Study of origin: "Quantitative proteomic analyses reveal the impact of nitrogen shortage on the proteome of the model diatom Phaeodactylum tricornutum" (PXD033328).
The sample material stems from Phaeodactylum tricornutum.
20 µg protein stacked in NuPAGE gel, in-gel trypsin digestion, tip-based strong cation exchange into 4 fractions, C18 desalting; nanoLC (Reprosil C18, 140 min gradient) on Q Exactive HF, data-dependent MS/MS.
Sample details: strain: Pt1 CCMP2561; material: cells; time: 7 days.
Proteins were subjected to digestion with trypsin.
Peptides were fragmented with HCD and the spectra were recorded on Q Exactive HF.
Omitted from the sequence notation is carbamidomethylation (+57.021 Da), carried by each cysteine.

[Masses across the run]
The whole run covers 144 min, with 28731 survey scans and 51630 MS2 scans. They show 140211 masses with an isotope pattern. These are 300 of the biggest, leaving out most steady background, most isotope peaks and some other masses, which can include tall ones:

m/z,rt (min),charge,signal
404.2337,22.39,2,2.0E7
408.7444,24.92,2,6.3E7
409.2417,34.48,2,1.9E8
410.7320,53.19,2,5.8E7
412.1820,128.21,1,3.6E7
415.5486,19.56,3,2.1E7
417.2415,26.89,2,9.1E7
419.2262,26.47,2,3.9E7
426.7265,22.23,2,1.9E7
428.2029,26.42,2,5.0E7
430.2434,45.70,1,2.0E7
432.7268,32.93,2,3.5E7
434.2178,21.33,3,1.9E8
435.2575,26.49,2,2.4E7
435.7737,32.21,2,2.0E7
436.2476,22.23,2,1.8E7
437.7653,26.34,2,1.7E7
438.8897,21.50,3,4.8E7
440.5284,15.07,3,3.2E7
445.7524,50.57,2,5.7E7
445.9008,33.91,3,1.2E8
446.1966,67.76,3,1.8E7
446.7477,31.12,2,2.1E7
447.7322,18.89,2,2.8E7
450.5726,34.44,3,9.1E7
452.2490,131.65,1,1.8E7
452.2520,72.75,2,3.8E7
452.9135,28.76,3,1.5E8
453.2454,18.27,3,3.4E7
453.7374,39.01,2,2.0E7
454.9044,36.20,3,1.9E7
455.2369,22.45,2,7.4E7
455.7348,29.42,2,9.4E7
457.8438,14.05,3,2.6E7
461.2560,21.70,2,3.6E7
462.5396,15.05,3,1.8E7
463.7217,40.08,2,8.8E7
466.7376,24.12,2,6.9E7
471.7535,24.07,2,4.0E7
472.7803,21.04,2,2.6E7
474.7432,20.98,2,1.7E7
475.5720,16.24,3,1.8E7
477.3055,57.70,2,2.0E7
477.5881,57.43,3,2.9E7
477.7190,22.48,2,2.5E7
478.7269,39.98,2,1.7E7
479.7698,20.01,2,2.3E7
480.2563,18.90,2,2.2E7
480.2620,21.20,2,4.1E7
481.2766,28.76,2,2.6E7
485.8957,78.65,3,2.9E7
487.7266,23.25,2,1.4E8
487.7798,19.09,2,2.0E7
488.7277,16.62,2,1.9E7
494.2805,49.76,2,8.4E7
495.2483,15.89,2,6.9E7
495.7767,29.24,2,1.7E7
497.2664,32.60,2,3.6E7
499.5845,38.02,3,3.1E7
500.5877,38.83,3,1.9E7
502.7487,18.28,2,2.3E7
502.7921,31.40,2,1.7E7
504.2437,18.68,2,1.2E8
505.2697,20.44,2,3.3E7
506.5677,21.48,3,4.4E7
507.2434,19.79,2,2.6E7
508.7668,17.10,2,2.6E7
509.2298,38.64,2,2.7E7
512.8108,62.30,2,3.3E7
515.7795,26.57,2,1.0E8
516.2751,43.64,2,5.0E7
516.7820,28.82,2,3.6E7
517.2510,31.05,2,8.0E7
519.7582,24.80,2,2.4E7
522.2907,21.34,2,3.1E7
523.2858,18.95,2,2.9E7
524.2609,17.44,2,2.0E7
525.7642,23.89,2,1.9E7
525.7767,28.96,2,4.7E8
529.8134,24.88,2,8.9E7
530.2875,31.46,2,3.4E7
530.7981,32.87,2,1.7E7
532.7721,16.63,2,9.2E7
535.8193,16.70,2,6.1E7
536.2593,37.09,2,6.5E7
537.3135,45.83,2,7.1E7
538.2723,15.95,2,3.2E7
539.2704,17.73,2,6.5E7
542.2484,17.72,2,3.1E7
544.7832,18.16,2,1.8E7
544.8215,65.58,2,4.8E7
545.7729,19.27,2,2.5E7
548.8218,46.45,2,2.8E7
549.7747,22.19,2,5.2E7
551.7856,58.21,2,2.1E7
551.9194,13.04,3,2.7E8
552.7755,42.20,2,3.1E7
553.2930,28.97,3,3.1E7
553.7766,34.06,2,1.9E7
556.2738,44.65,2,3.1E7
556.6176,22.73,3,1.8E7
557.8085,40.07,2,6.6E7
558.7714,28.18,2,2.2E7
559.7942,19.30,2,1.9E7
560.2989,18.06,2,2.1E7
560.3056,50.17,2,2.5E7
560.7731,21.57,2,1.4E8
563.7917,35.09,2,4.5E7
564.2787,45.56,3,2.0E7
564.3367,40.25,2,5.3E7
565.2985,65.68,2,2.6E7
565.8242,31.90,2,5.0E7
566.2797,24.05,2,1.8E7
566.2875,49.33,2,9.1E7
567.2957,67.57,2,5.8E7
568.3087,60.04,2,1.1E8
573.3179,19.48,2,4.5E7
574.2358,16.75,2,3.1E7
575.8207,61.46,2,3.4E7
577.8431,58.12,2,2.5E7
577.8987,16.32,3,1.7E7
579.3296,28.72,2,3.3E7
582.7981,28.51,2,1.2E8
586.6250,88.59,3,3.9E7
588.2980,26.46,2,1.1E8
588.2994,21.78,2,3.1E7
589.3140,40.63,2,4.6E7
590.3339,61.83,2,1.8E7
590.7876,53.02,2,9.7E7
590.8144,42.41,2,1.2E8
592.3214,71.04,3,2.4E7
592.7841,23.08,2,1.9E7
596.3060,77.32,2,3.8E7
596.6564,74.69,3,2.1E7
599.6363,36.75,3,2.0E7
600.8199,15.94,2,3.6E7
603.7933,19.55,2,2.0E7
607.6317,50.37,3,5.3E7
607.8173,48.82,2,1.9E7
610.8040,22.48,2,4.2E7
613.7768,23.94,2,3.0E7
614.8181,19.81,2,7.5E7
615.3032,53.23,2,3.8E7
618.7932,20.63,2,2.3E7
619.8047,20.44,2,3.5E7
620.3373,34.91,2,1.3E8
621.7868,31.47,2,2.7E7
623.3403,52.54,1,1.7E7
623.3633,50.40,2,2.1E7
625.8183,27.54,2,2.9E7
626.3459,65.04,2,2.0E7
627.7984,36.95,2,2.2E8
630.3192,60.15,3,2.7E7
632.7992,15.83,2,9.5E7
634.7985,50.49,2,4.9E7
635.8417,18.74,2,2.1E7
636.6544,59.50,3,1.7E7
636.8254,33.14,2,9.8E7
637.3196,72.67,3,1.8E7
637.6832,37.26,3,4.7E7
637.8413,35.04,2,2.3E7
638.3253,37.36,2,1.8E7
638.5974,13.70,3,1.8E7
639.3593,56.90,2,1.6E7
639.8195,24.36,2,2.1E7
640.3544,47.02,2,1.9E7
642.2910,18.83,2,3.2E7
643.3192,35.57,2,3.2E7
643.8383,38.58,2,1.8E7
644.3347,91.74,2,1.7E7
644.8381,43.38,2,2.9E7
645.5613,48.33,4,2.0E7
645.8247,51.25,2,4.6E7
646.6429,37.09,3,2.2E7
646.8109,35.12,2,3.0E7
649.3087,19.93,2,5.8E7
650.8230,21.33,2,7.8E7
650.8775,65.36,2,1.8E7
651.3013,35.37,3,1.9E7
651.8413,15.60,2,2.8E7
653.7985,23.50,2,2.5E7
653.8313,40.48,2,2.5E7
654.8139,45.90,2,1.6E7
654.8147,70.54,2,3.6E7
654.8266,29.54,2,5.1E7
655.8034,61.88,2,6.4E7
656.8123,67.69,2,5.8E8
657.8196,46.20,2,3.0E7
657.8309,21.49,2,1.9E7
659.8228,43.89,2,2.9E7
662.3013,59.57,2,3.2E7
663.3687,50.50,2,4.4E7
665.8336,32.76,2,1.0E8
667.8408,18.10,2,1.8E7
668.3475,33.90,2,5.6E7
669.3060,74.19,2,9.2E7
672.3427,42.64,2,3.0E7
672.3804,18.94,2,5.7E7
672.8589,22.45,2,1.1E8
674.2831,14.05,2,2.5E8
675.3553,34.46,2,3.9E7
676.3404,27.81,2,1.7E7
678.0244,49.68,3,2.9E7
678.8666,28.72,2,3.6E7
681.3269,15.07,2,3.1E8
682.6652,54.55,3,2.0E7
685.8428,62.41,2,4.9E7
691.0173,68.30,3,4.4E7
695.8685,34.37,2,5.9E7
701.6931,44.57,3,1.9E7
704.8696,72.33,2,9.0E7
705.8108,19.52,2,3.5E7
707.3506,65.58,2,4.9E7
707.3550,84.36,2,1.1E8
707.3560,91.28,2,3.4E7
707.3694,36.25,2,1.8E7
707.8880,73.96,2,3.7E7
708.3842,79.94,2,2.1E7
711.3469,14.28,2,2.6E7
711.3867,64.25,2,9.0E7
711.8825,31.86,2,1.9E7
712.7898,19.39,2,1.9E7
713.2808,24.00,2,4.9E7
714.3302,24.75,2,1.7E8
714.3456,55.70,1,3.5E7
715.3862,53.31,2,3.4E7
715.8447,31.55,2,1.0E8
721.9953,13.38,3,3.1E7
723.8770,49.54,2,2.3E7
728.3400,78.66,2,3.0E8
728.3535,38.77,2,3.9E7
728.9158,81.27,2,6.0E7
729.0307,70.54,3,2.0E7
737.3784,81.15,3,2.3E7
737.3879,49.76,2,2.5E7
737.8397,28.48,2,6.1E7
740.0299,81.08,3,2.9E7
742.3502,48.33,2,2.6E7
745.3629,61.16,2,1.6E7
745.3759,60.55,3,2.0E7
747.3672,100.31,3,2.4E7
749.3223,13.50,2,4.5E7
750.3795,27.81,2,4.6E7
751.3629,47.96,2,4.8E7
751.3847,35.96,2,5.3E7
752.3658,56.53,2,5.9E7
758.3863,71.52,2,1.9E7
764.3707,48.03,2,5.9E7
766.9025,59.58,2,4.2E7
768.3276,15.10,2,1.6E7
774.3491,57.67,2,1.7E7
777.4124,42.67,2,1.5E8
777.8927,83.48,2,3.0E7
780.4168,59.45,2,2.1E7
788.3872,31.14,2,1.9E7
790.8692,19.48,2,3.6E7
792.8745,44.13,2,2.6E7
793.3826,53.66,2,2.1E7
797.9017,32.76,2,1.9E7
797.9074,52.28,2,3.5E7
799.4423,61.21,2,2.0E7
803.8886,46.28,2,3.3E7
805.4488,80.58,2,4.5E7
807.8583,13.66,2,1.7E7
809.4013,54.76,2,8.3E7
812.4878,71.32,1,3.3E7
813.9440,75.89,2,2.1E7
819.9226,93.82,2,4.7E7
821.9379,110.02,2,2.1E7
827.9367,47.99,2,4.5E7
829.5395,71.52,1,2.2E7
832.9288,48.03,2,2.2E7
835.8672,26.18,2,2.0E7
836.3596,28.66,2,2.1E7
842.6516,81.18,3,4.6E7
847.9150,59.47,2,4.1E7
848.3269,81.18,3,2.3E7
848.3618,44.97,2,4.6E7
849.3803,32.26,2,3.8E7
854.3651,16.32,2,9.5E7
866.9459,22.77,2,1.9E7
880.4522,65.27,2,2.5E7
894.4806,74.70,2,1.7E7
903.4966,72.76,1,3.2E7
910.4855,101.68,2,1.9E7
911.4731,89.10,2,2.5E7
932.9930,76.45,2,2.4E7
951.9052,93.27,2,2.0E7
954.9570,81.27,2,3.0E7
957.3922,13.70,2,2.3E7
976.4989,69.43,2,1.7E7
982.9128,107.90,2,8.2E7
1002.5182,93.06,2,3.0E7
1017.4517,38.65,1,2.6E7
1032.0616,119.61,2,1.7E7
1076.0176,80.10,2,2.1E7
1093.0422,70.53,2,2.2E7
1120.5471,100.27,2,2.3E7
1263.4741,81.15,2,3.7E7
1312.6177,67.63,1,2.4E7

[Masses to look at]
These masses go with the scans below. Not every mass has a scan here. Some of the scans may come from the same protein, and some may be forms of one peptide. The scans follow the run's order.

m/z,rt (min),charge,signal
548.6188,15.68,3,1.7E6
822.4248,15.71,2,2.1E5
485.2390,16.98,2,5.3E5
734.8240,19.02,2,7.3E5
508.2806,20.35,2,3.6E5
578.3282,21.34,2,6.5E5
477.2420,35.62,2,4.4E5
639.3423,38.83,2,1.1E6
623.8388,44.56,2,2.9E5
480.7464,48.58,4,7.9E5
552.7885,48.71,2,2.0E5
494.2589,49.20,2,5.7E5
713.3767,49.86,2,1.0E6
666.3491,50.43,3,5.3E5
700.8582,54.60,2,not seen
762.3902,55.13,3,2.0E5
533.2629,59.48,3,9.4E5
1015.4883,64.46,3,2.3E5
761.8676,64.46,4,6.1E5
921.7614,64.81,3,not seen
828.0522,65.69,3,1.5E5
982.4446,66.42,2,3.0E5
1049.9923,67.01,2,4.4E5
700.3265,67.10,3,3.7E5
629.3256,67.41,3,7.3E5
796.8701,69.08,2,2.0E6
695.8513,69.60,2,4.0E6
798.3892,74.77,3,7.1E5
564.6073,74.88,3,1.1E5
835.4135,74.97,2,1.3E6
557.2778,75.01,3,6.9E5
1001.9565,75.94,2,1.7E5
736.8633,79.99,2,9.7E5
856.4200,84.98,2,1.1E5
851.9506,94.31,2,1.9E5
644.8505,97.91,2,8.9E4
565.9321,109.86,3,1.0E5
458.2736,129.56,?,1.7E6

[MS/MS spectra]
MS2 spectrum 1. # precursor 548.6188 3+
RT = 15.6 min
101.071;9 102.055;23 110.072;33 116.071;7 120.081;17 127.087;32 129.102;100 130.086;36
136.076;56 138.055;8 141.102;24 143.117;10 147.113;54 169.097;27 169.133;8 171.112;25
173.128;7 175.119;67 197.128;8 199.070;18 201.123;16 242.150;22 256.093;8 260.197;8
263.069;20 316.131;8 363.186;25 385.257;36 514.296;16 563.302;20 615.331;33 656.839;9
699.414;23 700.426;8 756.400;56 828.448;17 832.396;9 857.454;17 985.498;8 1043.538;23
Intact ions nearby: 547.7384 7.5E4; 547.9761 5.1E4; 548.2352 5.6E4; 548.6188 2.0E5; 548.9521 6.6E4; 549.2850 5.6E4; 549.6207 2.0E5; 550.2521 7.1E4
Candidates:
1) VPAM[+15.9949]SVSQEGKEPLR	99%
Fragment ions: 101.071 -> immonium Q; 102.055 -> immonium E; 169.133 -> a2; 175.119 -> y1; 197.128 -> b2; 316.131 -> int. PAM[+15.9949]; 385.257 -> y3; 514.296 -> y4; 563.302 -> y10-NH3++; 615.331 -> y11++; 699.414 -> y6; 828.448 -> y7; 1043.538 -> y9

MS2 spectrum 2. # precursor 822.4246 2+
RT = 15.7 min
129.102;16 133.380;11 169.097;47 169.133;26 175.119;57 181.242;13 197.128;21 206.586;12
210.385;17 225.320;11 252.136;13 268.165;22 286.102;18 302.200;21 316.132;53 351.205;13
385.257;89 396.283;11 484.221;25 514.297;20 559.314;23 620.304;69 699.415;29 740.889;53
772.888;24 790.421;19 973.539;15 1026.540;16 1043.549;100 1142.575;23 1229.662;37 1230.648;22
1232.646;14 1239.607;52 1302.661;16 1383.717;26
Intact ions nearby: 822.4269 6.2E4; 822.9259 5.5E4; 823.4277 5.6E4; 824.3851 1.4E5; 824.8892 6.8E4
Same neutral mass as scan 1, in a different charge state and at about the same time. Recurring here: that scan's b2, y1, y3, y4, y6 and y9.
Candidates:
1) VPAM[+15.9949]SVSQEGKEPLR	99%
Fragment ions: 169.097 -> int. PA; 169.133 -> a2; 175.119 -> y1; 197.128 -> b2; 268.165 -> b3; 316.132 -> int. PAM[+15.9949]; 351.205 -> b4-CH4SO; 385.257 -> y3; 484.221 -> b5-H2O; 514.297 -> y4; 699.415 -> y6; 740.889 -> y14-CH4SO++; 772.888 -> y14++; 790.421 -> precursor-CH4SO++; 1043.549 -> y9; 1383.717 -> y13-CH4SO

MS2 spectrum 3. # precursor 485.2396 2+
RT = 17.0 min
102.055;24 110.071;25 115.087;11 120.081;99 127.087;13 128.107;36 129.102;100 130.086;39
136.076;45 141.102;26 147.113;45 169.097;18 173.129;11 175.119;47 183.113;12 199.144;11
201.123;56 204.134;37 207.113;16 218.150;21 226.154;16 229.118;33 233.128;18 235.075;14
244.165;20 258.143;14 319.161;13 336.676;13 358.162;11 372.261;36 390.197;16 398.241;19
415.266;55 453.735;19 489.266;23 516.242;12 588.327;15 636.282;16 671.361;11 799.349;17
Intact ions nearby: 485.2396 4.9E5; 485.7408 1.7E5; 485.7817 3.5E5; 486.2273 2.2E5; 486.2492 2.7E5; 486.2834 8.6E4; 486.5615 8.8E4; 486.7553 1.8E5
Candidates:
1) FSM[+15.9949]VVADGK	99%
Fragment ions: 120.081 -> immonium F; 129.102 -> y1-H2O; 130.086 -> y1-NH3; 147.113 -> y1; 204.134 -> y2; 207.113 -> a2; 319.161 -> y3; 390.197 -> y4; 489.266 -> y5

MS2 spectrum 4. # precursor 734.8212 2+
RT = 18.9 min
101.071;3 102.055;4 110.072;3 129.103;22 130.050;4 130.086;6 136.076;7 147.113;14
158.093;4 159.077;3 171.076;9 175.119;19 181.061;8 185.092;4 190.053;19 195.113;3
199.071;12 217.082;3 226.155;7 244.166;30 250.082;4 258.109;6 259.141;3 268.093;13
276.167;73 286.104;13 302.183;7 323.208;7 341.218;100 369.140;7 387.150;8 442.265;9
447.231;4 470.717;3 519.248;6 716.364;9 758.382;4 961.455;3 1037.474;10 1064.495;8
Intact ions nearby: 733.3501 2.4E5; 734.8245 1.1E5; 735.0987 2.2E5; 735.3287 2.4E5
Candidates:
1) [+42.0106]-SSSTSNEEYTPPK	90%
Fragment ions: 102.055 -> a1; 129.103 -> y1-H2O; 130.050 -> b1; 130.086 -> y1-NH3; 136.076 -> immonium Y; 147.113 -> y1; 195.113 -> int. PP; 199.071 -> b2-H2O; 217.082 -> b2; 226.155 -> y2-H2O; 244.166 -> y2; 286.104 -> b3-H2O; 323.208 -> y3-H2O; 341.218 -> y3; 387.150 -> b4-H2O; 442.265 -> y4; 716.364 -> y6-H2O; 1064.495 -> y9

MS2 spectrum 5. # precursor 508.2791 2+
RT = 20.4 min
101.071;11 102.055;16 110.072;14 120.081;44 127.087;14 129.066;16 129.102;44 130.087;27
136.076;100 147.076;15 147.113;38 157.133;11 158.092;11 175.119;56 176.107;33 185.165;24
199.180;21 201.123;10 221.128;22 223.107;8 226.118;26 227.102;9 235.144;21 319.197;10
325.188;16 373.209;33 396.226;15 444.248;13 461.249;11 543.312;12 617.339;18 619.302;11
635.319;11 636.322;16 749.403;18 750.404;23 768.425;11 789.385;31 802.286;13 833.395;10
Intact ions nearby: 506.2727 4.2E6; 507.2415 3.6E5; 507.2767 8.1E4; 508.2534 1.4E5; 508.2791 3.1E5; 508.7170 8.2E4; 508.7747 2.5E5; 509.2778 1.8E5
Candidates:
1) ILGDGVSGAAR	80%
Fragment ions: 158.092 -> y1-NH3; 175.119 -> y1; 199.180 -> a2; 461.249 -> y5; 617.339 -> y7; 789.385 -> y9
Likely also present: FTPQVAPEK (2+), giving 147.113 -> y1; 373.209 -> y3; 444.248 -> y4; 543.312 -> y5; 768.425 -> y7

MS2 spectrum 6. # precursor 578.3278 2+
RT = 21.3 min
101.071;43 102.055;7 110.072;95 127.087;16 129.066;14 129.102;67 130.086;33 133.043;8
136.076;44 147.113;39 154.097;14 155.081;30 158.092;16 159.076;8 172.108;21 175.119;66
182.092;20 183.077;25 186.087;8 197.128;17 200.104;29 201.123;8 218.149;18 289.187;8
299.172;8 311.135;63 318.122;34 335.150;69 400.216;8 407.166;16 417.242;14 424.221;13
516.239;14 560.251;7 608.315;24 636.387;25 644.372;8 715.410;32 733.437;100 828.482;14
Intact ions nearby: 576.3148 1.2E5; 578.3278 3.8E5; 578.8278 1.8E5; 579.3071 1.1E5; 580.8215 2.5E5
Candidates:
1) QAQLANIQAAK	99%
Fragment ions: 101.071 -> a1; 129.102 -> y1-H2O; 130.086 -> y1-NH3; 147.113 -> y1; 172.108 -> a2; 182.092 -> b2-H2O; 183.077 -> b2-NH3; 200.104 -> b2; 201.123 -> y2-NH3; 218.149 -> y2; 289.187 -> y3; 299.172 -> int. LAN; 311.135 -> b3-NH3; 400.216 -> y4-NH3; 417.242 -> y4; 424.221 -> b4-NH3; 608.315 -> b6-H2O; 644.372 -> y6; 715.410 -> y7

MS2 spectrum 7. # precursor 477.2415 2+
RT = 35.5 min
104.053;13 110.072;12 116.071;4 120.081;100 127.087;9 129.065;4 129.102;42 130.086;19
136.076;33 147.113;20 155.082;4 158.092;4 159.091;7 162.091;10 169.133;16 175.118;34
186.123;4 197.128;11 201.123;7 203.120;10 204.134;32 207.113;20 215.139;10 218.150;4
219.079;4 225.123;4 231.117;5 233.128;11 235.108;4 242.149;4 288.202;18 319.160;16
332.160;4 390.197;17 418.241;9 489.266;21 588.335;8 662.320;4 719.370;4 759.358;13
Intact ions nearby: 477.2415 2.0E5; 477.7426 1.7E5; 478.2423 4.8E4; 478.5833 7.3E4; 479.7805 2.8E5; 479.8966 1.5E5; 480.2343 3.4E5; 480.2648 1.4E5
Relative to scan 3, the neutral mass is about 16.00 Da lighter. Shared peaks include that scan's y1, y2, y3, y4 and y5.
Candidates:
1) FSMVVADGK	99%
Fragment ions: 104.053 -> immonium M; 120.081 -> immonium F; 129.102 -> y1-H2O; 130.086 -> y1-NH3; 147.113 -> y1; 186.123 -> y2-H2O; 203.120 -> int. MV-CO; 204.134 -> y2; 207.113 -> a2; 219.079 -> int. SM; 231.117 -> int. MV; 235.108 -> b2; 319.160 -> y3; 390.197 -> y4; 489.266 -> y5; 588.335 -> y6; 719.370 -> y7

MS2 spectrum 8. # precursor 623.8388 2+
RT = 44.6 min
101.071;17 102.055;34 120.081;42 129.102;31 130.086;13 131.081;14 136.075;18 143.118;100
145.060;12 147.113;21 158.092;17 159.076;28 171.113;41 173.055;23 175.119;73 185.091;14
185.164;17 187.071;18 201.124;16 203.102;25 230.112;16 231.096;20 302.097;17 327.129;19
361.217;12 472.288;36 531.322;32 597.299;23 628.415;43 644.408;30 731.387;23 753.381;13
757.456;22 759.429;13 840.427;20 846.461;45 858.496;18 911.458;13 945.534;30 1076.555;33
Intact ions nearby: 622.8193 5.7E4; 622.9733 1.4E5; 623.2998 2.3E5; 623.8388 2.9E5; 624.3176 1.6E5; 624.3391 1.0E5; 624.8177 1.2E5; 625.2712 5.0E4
Candidates:
1) AVTESDLGLSVR	90%
Fragment ions: 102.055 -> immonium E; 143.118 -> a2; 158.092 -> y1-NH3; 171.113 -> b2; 175.119 -> y1; 361.217 -> y3; 531.322 -> y5; 644.408 -> y6; 759.429 -> y7; 846.461 -> y8; 1076.555 -> y10

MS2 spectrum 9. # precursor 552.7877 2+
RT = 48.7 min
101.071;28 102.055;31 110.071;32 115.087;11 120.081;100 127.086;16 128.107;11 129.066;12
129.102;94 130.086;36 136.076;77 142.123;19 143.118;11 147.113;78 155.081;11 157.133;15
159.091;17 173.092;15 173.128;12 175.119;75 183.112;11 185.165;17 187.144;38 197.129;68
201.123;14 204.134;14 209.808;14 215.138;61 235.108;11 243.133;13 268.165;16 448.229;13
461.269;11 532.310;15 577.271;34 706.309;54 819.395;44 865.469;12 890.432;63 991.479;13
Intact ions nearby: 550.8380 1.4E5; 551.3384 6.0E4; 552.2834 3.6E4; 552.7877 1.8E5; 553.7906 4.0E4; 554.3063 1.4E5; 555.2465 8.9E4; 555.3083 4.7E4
Candidates:
1) LTALEESWR	99%
Fragment ions: 102.055 -> immonium E; 155.081 -> int. TA-H2O; 159.091 -> immonium W; 173.092 -> int. TA; 175.119 -> y1; 187.144 -> a2; 197.129 -> b2-H2O; 215.138 -> b2; 243.133 -> int. LE; 268.165 -> b3-H2O; 448.229 -> y3; 577.271 -> y4; 706.309 -> y5; 819.395 -> y6; 890.432 -> y7; 991.479 -> y8

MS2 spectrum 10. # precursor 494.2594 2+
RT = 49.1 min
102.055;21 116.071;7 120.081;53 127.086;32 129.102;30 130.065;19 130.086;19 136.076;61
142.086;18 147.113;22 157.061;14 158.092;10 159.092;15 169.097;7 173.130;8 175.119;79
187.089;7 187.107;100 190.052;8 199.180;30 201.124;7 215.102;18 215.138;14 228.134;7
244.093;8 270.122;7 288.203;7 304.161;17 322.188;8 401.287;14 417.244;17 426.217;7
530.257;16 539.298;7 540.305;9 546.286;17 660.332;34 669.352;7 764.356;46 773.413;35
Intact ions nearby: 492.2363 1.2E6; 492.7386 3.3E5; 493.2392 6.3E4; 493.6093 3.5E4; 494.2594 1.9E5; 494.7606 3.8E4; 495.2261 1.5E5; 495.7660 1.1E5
Candidates:
1) DVLNELER	99%
Fragment ions: 102.055 -> immonium E; 158.092 -> y1-NH3; 175.119 -> y1; 187.107 -> a2; 215.102 -> b2; 304.161 -> y2; 417.244 -> y3; 546.286 -> y4; 660.332 -> y5; 773.413 -> y6

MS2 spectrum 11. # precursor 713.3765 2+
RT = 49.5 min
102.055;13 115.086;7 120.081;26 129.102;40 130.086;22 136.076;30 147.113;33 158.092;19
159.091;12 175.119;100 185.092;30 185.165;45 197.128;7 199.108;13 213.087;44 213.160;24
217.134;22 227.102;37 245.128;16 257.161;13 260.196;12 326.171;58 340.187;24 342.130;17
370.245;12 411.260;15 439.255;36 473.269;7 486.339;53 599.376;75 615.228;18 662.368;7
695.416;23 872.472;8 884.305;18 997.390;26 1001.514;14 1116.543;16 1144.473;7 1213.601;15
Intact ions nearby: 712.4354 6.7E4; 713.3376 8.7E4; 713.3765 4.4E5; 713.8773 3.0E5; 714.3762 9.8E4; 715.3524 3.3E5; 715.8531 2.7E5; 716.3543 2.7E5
Candidates:
1) VIPDESADPELLK	99%
Fragment ions: 102.055 -> immonium E; 129.102 -> y1-H2O; 130.086 -> y1-NH3; 147.113 -> y1; 185.165 -> a2; 213.160 -> b2; 260.196 -> y2; 326.171 -> int. IPD; 340.187 -> int. PEL; 342.130 -> int. PDE; 599.376 -> y5; 615.228 -> int. PDESAD; 872.472 -> y8; 1001.514 -> y9; 1116.543 -> y10; 1213.601 -> y11

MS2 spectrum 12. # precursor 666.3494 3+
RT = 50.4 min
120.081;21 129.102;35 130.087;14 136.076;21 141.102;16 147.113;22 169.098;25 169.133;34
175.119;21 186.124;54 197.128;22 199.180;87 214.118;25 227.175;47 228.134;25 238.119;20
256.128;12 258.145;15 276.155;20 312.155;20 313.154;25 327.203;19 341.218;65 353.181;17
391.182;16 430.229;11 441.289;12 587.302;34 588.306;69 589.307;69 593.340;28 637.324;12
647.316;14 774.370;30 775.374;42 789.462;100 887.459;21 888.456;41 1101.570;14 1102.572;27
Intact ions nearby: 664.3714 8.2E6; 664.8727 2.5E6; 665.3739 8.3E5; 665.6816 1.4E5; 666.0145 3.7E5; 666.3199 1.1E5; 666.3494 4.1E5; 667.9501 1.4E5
Candidates:
1) TTLLTFM[+15.9949]ASRQMEGAVPK	30%
2) LVNFYKRMGCAVKPDAK	25%
Different peptides fit this precursor.
Fragment ions (first sequence): 120.081 -> immonium F; 129.102 -> y1-H2O; 130.087 -> y1-NH3; 147.113 -> y1; 430.229 -> y8++; 587.302 -> y11++; 1102.572 -> y10

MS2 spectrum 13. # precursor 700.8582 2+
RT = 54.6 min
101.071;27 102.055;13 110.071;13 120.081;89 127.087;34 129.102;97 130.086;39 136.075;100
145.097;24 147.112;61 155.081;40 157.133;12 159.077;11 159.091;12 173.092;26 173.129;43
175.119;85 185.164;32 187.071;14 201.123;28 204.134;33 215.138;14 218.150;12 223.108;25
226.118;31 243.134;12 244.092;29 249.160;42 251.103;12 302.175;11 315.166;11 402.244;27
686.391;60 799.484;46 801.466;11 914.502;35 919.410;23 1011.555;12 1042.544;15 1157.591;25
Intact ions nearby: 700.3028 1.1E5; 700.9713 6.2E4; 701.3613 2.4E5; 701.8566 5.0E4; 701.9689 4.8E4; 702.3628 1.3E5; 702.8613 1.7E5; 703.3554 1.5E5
Candidates:
1) ATADQDIANVLNR	99%
Fragment ions: 101.071 -> immonium Q; 145.097 -> a2; 155.081 -> b2-H2O; 173.092 -> b2; 175.119 -> y1; 226.118 -> b3-H2O; 402.244 -> y3; 686.391 -> y6; 799.484 -> y7; 914.502 -> y8; 1157.591 -> y10

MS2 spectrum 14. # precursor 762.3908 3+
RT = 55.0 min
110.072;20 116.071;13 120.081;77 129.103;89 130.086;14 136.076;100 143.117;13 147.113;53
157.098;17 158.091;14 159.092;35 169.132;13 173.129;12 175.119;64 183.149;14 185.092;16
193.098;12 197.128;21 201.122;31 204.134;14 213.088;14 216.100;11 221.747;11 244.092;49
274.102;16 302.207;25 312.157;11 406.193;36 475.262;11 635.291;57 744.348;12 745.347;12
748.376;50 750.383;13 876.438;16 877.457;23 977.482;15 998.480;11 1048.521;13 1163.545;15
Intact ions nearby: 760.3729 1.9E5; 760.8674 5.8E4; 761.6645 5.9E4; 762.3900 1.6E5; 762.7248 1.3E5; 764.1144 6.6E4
Candidates:
1) KPGTPVDISVQDATQLCTQAR	90%
Fragment ions: 158.091 -> y1-NH3; 175.119 -> y1; 312.157 -> int. PVD; 475.262 -> y4; 635.291 -> y5; 748.376 -> y6; 876.438 -> y7; 977.482 -> y8; 1048.521 -> y9; 1163.545 -> y10

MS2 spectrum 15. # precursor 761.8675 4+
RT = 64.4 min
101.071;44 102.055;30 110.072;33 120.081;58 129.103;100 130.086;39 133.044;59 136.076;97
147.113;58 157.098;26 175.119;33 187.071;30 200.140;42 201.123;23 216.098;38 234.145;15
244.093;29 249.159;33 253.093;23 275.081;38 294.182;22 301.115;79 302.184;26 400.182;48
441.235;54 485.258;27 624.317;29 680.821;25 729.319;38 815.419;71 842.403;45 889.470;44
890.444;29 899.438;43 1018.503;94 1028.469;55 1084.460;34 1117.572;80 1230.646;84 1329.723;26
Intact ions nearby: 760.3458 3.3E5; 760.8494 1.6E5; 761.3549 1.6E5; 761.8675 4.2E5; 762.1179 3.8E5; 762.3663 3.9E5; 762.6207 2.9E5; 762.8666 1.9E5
Candidates:
1) YLAHDELGECNIGDQVLVEECRPLSK	99%
Fragment ions: 101.071 -> immonium Q; 102.055 -> immonium E; 110.072 -> immonium H; 129.103 -> y1-H2O; 130.086 -> y1-NH3; 133.044 -> immonium C(cam); 136.076 -> immonium Y; 147.113 -> y1; 187.071 -> int. GE; 201.123 -> int. LS; 216.098 -> int. DQ-CO; 234.145 -> y2; 244.093 -> int. DQ; 249.159 -> a2; 253.093 -> int. HD; 275.081 -> int. CN; 301.115 -> int. GDQ; 400.182 -> int. NIGD; 485.258 -> b4; 729.319 -> b6; 815.419 -> y14++; 842.403 -> b7; 889.470 -> y7; 899.438 -> b8; 1018.503 -> y8; 1028.469 -> b9; 1117.572 -> y9; 1230.646 -> y10; 1329.723 -> y11

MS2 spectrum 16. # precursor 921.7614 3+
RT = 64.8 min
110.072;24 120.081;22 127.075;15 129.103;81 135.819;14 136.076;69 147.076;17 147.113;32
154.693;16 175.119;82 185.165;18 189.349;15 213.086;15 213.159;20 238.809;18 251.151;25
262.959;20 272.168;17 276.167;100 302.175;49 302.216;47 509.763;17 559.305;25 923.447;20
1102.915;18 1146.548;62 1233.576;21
Candidates:
1) HLLCQELGM[+15.9949]DPAFSPSSANADLDTR isolated at M+2	60%
Fragment ions: 110.072 -> immonium H; 120.081 -> immonium F; 175.119 -> y1; 251.151 -> b2; 276.167 -> y2; 1146.548 -> y11; 1233.576 -> y12

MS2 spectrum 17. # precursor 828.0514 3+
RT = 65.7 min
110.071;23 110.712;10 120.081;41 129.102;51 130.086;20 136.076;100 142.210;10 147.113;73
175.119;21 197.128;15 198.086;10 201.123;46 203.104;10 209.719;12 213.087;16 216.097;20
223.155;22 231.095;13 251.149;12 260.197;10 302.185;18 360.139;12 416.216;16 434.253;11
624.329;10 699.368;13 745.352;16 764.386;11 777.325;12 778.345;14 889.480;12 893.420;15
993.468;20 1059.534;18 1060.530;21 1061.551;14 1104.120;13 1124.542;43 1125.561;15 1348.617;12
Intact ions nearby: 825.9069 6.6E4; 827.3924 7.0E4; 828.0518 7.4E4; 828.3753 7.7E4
Candidates:
1) KGESQTNM[+15.9949]EITDENDWNTLLK	90%
Fragment ions: 129.102 -> y1-H2O; 130.086 -> y1-NH3; 147.113 -> y1; 260.197 -> y2; 745.352 -> b7; 889.480 -> y7; 1348.617 -> y11

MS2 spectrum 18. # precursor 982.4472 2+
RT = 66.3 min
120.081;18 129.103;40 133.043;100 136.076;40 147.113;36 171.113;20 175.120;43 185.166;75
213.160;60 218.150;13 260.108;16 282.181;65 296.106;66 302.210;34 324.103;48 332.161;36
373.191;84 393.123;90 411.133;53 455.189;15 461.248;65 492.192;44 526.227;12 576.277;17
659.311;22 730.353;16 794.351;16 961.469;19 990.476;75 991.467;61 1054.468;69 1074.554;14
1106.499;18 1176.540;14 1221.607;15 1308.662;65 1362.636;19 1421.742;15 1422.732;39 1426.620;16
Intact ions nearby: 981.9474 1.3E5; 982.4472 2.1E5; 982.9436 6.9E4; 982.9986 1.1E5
Candidates:
1) IVCYSVADPYAM[+15.9949]DGWAK isolated at M+2	99%
Fragment ions: 129.103 -> y1-H2O; 133.043 -> immonium C(cam); 136.076 -> immonium Y; 147.113 -> y1; 185.166 -> a2; 213.160 -> b2; 218.150 -> y2; 332.161 -> int. PYA; 373.191 -> b3; 393.123 -> int. CYS-H2O; 411.133 -> int. CYS; 461.248 -> y4; 576.277 -> y5; 659.311 -> y6-CH4SO; 730.353 -> y7-CH4SO; 794.351 -> y7; 1054.468 -> y9; 1176.540 -> y11-CH4SO; 1362.636 -> y13-CH4SO; 1426.620 -> y13

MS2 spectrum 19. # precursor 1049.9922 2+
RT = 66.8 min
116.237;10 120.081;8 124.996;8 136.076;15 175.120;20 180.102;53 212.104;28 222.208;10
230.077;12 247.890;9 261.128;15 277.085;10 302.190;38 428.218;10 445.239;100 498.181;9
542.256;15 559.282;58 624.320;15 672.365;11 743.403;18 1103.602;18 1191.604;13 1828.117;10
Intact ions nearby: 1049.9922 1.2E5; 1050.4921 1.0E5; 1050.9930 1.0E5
Candidates:
1) IM[+15.9949]EEDQFGSGFVAINPNSK	90%
Fragment ions: 120.081 -> immonium F; 212.104 -> int. NP; 261.128 -> b2; 277.085 -> int. M[+15.9949]E; 445.239 -> y4; 542.256 -> y5-NH3; 559.282 -> y5; 672.365 -> y6; 743.403 -> y7

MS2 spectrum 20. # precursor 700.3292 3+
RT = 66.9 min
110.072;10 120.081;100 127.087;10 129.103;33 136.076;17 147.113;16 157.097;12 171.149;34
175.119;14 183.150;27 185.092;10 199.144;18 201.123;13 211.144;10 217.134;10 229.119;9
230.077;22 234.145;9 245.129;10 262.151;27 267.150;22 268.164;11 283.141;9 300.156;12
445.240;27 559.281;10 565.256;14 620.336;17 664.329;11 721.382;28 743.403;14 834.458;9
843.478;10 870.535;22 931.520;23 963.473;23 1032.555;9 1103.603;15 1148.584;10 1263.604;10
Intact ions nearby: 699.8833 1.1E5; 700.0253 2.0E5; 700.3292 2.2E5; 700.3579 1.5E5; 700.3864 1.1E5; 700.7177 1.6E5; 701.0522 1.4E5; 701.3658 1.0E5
Same neutral mass as scan 19, at another charge and at about the same time. Shared peaks include scan 19's y4, y5 and y7.
Candidates:
1) IM[+15.9949]EEDQFGSGFVAINPNSK	90%
Fragment ions: 120.081 -> immonium F; 129.103 -> y1-H2O; 147.113 -> y1; 234.145 -> y2; 445.240 -> y4; 559.281 -> y5; 743.403 -> y7
Likely also present: VVSPLGVAIDGKGEIVTSDSR (3+), giving 175.119 -> y1; 199.144 -> b2; 262.151 -> y2; 565.256 -> y5; 664.329 -> y6; 963.473 -> y9; 1148.584 -> y11

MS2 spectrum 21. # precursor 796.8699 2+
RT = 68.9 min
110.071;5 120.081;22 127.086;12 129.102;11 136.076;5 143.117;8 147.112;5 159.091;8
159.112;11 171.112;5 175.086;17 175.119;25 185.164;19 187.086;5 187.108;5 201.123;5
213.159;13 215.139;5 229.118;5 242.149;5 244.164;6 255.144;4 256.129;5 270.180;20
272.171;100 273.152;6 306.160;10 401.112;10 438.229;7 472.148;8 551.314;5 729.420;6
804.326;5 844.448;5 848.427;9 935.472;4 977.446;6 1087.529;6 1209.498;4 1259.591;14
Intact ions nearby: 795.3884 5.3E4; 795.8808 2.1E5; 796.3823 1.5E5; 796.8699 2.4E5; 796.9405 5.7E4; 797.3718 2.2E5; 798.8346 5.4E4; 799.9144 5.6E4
Candidates:
1) FWGDNEDAQLLER	90%
Fragment ions: 120.081 -> immonium F; 159.091 -> immonium W; 175.119 -> y1; 306.160 -> a2; 729.420 -> y6; 844.448 -> y7; 1087.529 -> y9; 1259.591 -> y11

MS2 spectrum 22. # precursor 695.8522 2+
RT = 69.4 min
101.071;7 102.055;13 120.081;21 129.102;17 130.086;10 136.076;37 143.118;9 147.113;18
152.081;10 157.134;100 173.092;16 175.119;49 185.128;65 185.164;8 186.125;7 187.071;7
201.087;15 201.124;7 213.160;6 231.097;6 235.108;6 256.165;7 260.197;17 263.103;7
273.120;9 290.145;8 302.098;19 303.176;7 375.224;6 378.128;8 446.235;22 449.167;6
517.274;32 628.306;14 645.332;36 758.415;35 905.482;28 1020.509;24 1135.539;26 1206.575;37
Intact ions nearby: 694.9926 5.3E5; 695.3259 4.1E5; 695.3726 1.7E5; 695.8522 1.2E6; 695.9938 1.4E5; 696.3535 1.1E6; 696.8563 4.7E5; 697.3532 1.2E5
Candidates:
1) ALADDFLQAGVDR	99%
Fragment ions: 101.071 -> immonium Q; 120.081 -> immonium F; 157.134 -> a2; 175.119 -> y1; 185.128 -> b2; 187.071 -> int. AD; 235.108 -> int. DF-CO; 256.165 -> b3; 263.103 -> int. DF; 273.120 -> y2-NH3; 290.145 -> y2; 302.098 -> int. ADD; 378.128 -> int. DDF; 446.235 -> y4; 449.167 -> int. ADDF; 517.274 -> y5; 628.306 -> y6-NH3; 645.332 -> y6; 758.415 -> y7; 905.482 -> y8; 1020.509 -> y9; 1135.539 -> y10; 1206.575 -> y11

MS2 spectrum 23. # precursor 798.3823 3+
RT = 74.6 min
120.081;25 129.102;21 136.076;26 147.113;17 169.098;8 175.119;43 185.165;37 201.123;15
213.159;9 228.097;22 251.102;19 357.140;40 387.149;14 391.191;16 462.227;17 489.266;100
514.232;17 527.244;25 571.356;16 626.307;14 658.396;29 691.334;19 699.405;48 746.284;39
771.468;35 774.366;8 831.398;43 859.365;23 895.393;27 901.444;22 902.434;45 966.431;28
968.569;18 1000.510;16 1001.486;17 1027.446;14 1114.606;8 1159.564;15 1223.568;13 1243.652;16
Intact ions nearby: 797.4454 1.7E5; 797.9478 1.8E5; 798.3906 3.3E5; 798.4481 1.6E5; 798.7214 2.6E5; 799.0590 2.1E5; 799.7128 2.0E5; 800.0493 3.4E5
Candidates:
1) LVPSSDTEELVSAVAGM[+15.9949]QTASER	90%
Fragment ions: 175.119 -> y1; 185.165 -> a2; 213.159 -> b2; 387.149 -> int. PSSD; 391.191 -> y3; 462.227 -> y4; 691.334 -> y6; 774.366 -> y15-NH3++; 831.398 -> y8-CH4SO; 895.393 -> y8; 902.434 -> y9-CH4SO; 966.431 -> y9; 1159.564 -> y12-CH4SO; 1223.568 -> y12

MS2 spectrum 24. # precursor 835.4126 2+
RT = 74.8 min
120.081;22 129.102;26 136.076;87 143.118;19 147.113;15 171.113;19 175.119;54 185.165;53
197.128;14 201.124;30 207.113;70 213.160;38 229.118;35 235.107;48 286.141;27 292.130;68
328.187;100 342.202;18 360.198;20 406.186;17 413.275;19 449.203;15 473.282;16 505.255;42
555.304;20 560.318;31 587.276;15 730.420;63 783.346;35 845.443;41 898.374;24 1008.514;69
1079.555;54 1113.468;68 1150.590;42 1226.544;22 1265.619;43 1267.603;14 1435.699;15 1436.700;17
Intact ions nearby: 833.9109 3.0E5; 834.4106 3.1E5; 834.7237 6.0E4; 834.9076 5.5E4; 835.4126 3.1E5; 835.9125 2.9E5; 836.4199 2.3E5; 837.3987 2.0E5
Candidates:
1) AYGLDAAYDAVSLGQR	99%
Fragment ions: 136.076 -> immonium Y; 143.118 -> int. GL-CO; 171.113 -> int. GL; 175.119 -> y1; 201.124 -> int. SL; 207.113 -> a2; 229.118 -> int. LD; 235.107 -> b2; 286.141 -> int. GLD; 292.130 -> b3; 360.198 -> y3; 449.203 -> int. YGLD; 473.282 -> y4; 560.318 -> y5; 730.420 -> y7; 845.443 -> y8; 1008.514 -> y9; 1079.555 -> y10; 1150.590 -> y11; 1265.619 -> y12; 1435.699 -> y14; 1436.700 -> y14 M+1

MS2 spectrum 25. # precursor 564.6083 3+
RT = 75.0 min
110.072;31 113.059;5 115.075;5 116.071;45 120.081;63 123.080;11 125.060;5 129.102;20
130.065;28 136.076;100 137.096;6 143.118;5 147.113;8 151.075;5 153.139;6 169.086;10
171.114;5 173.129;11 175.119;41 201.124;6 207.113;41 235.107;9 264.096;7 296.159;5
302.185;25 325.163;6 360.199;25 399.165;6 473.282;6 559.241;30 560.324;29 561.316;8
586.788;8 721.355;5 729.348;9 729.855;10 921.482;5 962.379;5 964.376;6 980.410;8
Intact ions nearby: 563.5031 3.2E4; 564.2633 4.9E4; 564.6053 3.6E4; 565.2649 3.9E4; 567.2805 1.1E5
Candidates:
1) AYGLDAAYDAVSLGQR, carrying a sodium ion in place of a proton (+21.982 Da) at an undetermined site	40%
Fragment ions: 136.076 -> immonium Y; 143.118 -> int. GL-CO; 171.114 -> int. GL; 173.129 -> int. SL-CO; 175.119 -> y1; 201.124 -> int. SL; 207.113 -> a2; 235.107 -> b2; 360.199 -> y3; 473.282 -> y4; 586.788 -> y11++; 729.348 -> y14++; 729.855 -> y14++ M+1; 962.379 -> b9

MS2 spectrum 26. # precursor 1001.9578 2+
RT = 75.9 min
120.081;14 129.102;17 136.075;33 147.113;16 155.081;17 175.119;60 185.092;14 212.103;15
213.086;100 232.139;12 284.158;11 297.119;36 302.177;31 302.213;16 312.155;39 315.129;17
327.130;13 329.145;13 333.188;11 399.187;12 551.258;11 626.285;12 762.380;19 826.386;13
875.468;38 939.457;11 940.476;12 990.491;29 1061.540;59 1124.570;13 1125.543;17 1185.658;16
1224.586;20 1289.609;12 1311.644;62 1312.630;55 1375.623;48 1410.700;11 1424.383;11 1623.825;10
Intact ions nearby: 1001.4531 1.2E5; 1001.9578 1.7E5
Candidates:
1) EANPDVSYADIFQM[+15.9949]ASAR isolated at M+2	90%
Fragment ions: 120.081 -> immonium F; 136.075 -> immonium Y; 175.119 -> y1; 297.119 -> b3-H2O; 312.155 -> int. PDV; 315.129 -> b3; 327.130 -> int. NPD; 333.188 -> y3; 399.187 -> int. PDVS; 551.258 -> y5; 626.285 -> b6; 826.386 -> y7; 875.468 -> y8-CH4SO; 939.457 -> y8; 1061.540 -> y10-CH4SO; 1125.543 -> y10; 1375.623 -> y12; 1410.700 -> y13-CH4SO

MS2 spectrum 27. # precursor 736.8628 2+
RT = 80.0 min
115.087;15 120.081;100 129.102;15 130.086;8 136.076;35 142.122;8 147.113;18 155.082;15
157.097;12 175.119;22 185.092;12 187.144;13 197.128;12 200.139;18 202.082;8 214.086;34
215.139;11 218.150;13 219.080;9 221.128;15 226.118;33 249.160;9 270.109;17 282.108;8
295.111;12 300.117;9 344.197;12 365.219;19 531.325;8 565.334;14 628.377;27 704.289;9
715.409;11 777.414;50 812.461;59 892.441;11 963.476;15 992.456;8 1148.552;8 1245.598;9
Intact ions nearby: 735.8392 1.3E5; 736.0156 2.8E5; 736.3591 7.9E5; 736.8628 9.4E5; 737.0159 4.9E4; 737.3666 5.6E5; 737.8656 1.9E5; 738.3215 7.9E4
Candidates:
1) ITFM[+15.9949]ADPDSLFAK isolated at M+1	99%
Fragment ions: 120.081 -> immonium F; 129.102 -> y1-H2O; 130.086 -> y1-NH3; 147.113 -> y1; 187.144 -> a2; 197.128 -> b2-H2O; 200.139 -> y2-H2O; 215.139 -> b2; 218.150 -> y2; 282.108 -> int. PDS-H2O; 300.117 -> int. PDS; 344.197 -> b3-H2O; 365.219 -> y3; 565.334 -> y5; 777.414 -> y7; 892.441 -> y8; 963.476 -> y9

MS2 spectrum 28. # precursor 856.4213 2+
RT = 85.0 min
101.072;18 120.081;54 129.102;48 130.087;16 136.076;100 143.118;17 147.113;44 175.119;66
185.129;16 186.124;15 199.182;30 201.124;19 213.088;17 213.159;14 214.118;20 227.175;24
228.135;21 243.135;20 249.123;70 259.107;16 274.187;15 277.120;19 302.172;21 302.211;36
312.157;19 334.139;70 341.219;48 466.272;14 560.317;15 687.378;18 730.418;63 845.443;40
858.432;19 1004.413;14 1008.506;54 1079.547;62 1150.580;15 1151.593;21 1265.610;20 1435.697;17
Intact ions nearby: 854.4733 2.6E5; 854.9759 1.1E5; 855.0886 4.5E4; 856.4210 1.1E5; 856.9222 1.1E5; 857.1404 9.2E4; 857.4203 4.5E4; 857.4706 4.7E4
Compared with scan 24, the neutral mass is about 42.02 Da heavier. The peaks in common include that scan's y5, y7, y8, y9, y10, y11, y12 and y14. Shifted by that mass: scan 24's b2 to 277.120, b3 to 334.139.
Candidates:
1) [+42.0106]-AYGLDAAYDAVSLGQR	70%
Fragment ions: 101.072 -> immonium Q; 136.076 -> immonium Y; 175.119 -> y1; 201.124 -> int. SL; 249.123 -> a2; 259.107 -> b2-H2O; 277.120 -> b2; 334.139 -> b3; 560.317 -> y5; 730.418 -> y7; 845.443 -> y8; 1008.506 -> y9; 1079.547 -> y10; 1150.580 -> y11; 1151.593 -> y11 M+1; 1265.610 -> y12; 1435.697 -> y14

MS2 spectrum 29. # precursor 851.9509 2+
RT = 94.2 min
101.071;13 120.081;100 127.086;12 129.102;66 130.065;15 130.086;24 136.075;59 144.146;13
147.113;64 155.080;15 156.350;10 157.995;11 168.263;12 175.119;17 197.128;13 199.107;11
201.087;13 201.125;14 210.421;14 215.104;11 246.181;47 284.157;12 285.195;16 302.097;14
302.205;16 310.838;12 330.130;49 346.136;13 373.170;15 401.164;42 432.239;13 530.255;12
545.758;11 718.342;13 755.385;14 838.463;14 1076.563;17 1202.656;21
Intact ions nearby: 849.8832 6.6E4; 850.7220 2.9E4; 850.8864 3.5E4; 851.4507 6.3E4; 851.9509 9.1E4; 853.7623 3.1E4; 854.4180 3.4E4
Candidates:
1) VDDAVKDAETLLADVK isolated at M+1	90%
Fragment ions: 129.102 -> y1-H2O; 130.086 -> y1-NH3; 147.113 -> y1; 215.104 -> b2; 246.181 -> y2; 302.097 -> int. DDA; 330.130 -> b3; 373.170 -> a4; 401.164 -> b4; 432.239 -> y4; 1202.656 -> y11

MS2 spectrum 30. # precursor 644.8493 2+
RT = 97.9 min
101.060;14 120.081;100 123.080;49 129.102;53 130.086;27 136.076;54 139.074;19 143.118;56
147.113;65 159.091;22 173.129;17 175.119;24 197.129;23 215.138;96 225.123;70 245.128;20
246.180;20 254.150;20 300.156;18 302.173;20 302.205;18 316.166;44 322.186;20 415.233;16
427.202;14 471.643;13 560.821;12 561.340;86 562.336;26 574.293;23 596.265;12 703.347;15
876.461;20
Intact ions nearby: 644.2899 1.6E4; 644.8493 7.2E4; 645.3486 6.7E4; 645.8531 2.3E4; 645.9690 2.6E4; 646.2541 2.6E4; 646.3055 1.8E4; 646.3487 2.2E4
Candidates:
1) ELGIWEPFAVK	99%
Fragment ions: 120.081 -> immonium F; 129.102 -> y1-H2O; 130.086 -> y1-NH3; 147.113 -> y1; 159.091 -> immonium W; 215.138 -> a2; 225.123 -> b2-H2O; 245.128 -> int. PF; 246.180 -> y2; 300.156 -> b3; 316.166 -> int. PFA; 415.233 -> int. PFAV; 561.340 -> y5; 876.461 -> y7

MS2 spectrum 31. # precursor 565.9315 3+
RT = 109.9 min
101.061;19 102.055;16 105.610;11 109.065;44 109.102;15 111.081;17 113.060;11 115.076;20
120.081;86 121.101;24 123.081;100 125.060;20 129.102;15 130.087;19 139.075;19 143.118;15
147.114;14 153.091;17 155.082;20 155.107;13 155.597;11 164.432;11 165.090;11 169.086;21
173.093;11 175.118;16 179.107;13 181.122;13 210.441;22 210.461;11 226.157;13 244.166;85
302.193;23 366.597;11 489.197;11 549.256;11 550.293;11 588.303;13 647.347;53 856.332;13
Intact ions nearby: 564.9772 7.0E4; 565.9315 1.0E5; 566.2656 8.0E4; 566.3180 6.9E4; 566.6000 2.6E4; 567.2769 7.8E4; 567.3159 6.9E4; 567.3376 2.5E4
Candidates: unidentified

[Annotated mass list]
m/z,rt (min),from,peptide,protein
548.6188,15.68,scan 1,VPAM[+15.9949]SVSQEGKEPLR,Glutathione S-transferase (B7S3U7)
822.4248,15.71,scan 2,VPAM[+15.9949]SVSQEGKEPLR,Glutathione S-transferase (B7S3U7)
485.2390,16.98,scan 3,FSM[+15.9949]VVADGK,Thioredoxin domain-containing protein (B7G651)
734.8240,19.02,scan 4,[+42.0106]-SSSTSNEEYTPPK,Glutathione S-transferase (B7S3U7)
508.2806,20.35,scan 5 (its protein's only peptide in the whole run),ILGDGVSGAAR (uncertain),"Uncharacterized protein (B7G8L1), if the peptide is right (rests on one peptide)"
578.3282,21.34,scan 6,QAQLANIQAAK,T-complex protein 1 subunit gamma (B7G4D0)
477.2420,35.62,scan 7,FSMVVADGK,Thioredoxin domain-containing protein (B7G651)
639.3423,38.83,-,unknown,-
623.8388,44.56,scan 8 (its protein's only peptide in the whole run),AVTESDLGLSVR,Uncharacterized protein (A0A8J9X1S8) (rests on one peptide)
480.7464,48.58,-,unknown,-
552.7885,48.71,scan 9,LTALEESWR,Uncharacterized protein (B7GEH2)
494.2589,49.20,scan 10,DVLNELER,T-complex protein 1 subunit gamma (B7G4D0)
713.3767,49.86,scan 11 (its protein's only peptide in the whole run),VIPDESADPELLK,APX1 (rests on one peptide)
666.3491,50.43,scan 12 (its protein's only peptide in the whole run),TTLLTFM[+15.9949]ASRQMEGAVPK (only a guess),"ABC transporter domain-containing protein (B7G6P0), if the peptide is right (rests on one peptide)"
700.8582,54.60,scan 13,ATADQDIANVLNR,Uncharacterized protein (B7GEH2)
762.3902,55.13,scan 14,KPGTPVDISVQDATQLCTQAR,Serine/threonine-protein phosphatase (B7FTU7)
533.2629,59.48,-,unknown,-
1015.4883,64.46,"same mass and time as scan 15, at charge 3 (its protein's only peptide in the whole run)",YLAHDELGECNIGDQVLVEECRPLSK,rps17 (rests on one peptide)
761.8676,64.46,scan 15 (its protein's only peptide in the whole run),YLAHDELGECNIGDQVLVEECRPLSK,rps17 (rests on one peptide)
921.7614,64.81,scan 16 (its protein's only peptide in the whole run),HLLCQELGM[+15.9949]DPAFSPSSANADLDTR isolated at M+2 (uncertain),"Uncharacterized protein (B7G8L1), if the peptide is right (rests on one peptide)"
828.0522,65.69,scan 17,KGESQTNM[+15.9949]EITDENDWNTLLK,T-complex protein 1 subunit gamma (B7G4D0)
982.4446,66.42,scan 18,IVCYSVADPYAM[+15.9949]DGWAK isolated at M+2,Thioredoxin domain-containing protein (B7G651)
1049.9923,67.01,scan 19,IM[+15.9949]EEDQFGSGFVAINPNSK,Glutathione S-transferase (B7S3U7)
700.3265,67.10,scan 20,IM[+15.9949]EEDQFGSGFVAINPNSK,Glutathione S-transferase (B7S3U7)
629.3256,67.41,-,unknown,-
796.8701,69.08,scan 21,FWGDNEDAQLLER,Glutathione S-transferase (B7S3U7)
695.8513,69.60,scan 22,ALADDFLQAGVDR,Thioredoxin domain-containing protein (B7G651)
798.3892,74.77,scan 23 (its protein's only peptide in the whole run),LVPSSDTEELVSAVAGM[+15.9949]QTASER,4-hydroxy-tetrahydrodipicolinate reductase (A0A8J9SAJ4) (rests on one peptide)
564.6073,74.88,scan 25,"AYGLDAAYDAVSLGQR, carrying a sodium ion in place of a proton (+21.982 Da) at an undetermined site (only a guess)","Thioredoxin domain-containing protein (B7G651), if the peptide is right"
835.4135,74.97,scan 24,AYGLDAAYDAVSLGQR,Thioredoxin domain-containing protein (B7G651)
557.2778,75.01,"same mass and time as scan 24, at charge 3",AYGLDAAYDAVSLGQR,Thioredoxin domain-containing protein (B7G651)
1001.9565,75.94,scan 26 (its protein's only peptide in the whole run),EANPDVSYADIFQM[+15.9949]ASAR isolated at M+2,APX1 (rests on one peptide)
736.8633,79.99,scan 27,ITFM[+15.9949]ADPDSLFAK isolated at M+1,Thioredoxin domain-containing protein (B7G651)
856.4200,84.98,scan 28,[+42.0106]-AYGLDAAYDAVSLGQR (uncertain),"Thioredoxin domain-containing protein (B7G651), if the peptide is right"
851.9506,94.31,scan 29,VDDAVKDAETLLADVK isolated at M+1,Thioredoxin domain-containing protein (B7G651)
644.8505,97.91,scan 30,ELGIWEPFAVK,T-complex protein 1 subunit gamma (B7G4D0)
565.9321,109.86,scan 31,unknown,-
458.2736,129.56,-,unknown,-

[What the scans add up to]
- Scans 1, 2, 4, 19, 20 and 21: 4 peptides of Glutathione S-transferase (PHATRDRAFT_bd420, B7S3U7). These scans cover residues 2-14, 84-117 and 264-276 of its 290 residues.
- Scans 3, 7, 18, 22, 24, 27 and 29: 6 peptides of Thioredoxin domain-containing protein (PHATRDRAFT_38534, B7G651). These scans cover residues 98-127, 136-164, 168-176 and 183-198 of its 204 residues. Scans 25 and 28 may belong here too.
- Scans 6, 10, 17 and 30: 4 peptides of T-complex protein 1 subunit gamma (PHATRDRAFT_21789, B7G4D0). These scans cover residues 25-35, 262-282, 395-402 and 521-531 of its 559 residues.
- Scans 9 and 13: 2 peptides of Uncharacterized protein (PHATRDRAFT_50558, B7GEH2). These scans cover residues 172-180 and 292-304 of its 319 residues.
- Scans 11 and 26: 2 peptides of Ascorbate peroxidase (APX1, B7G384). These scans cover residues 83-100 and 196-208 of its 261 residues.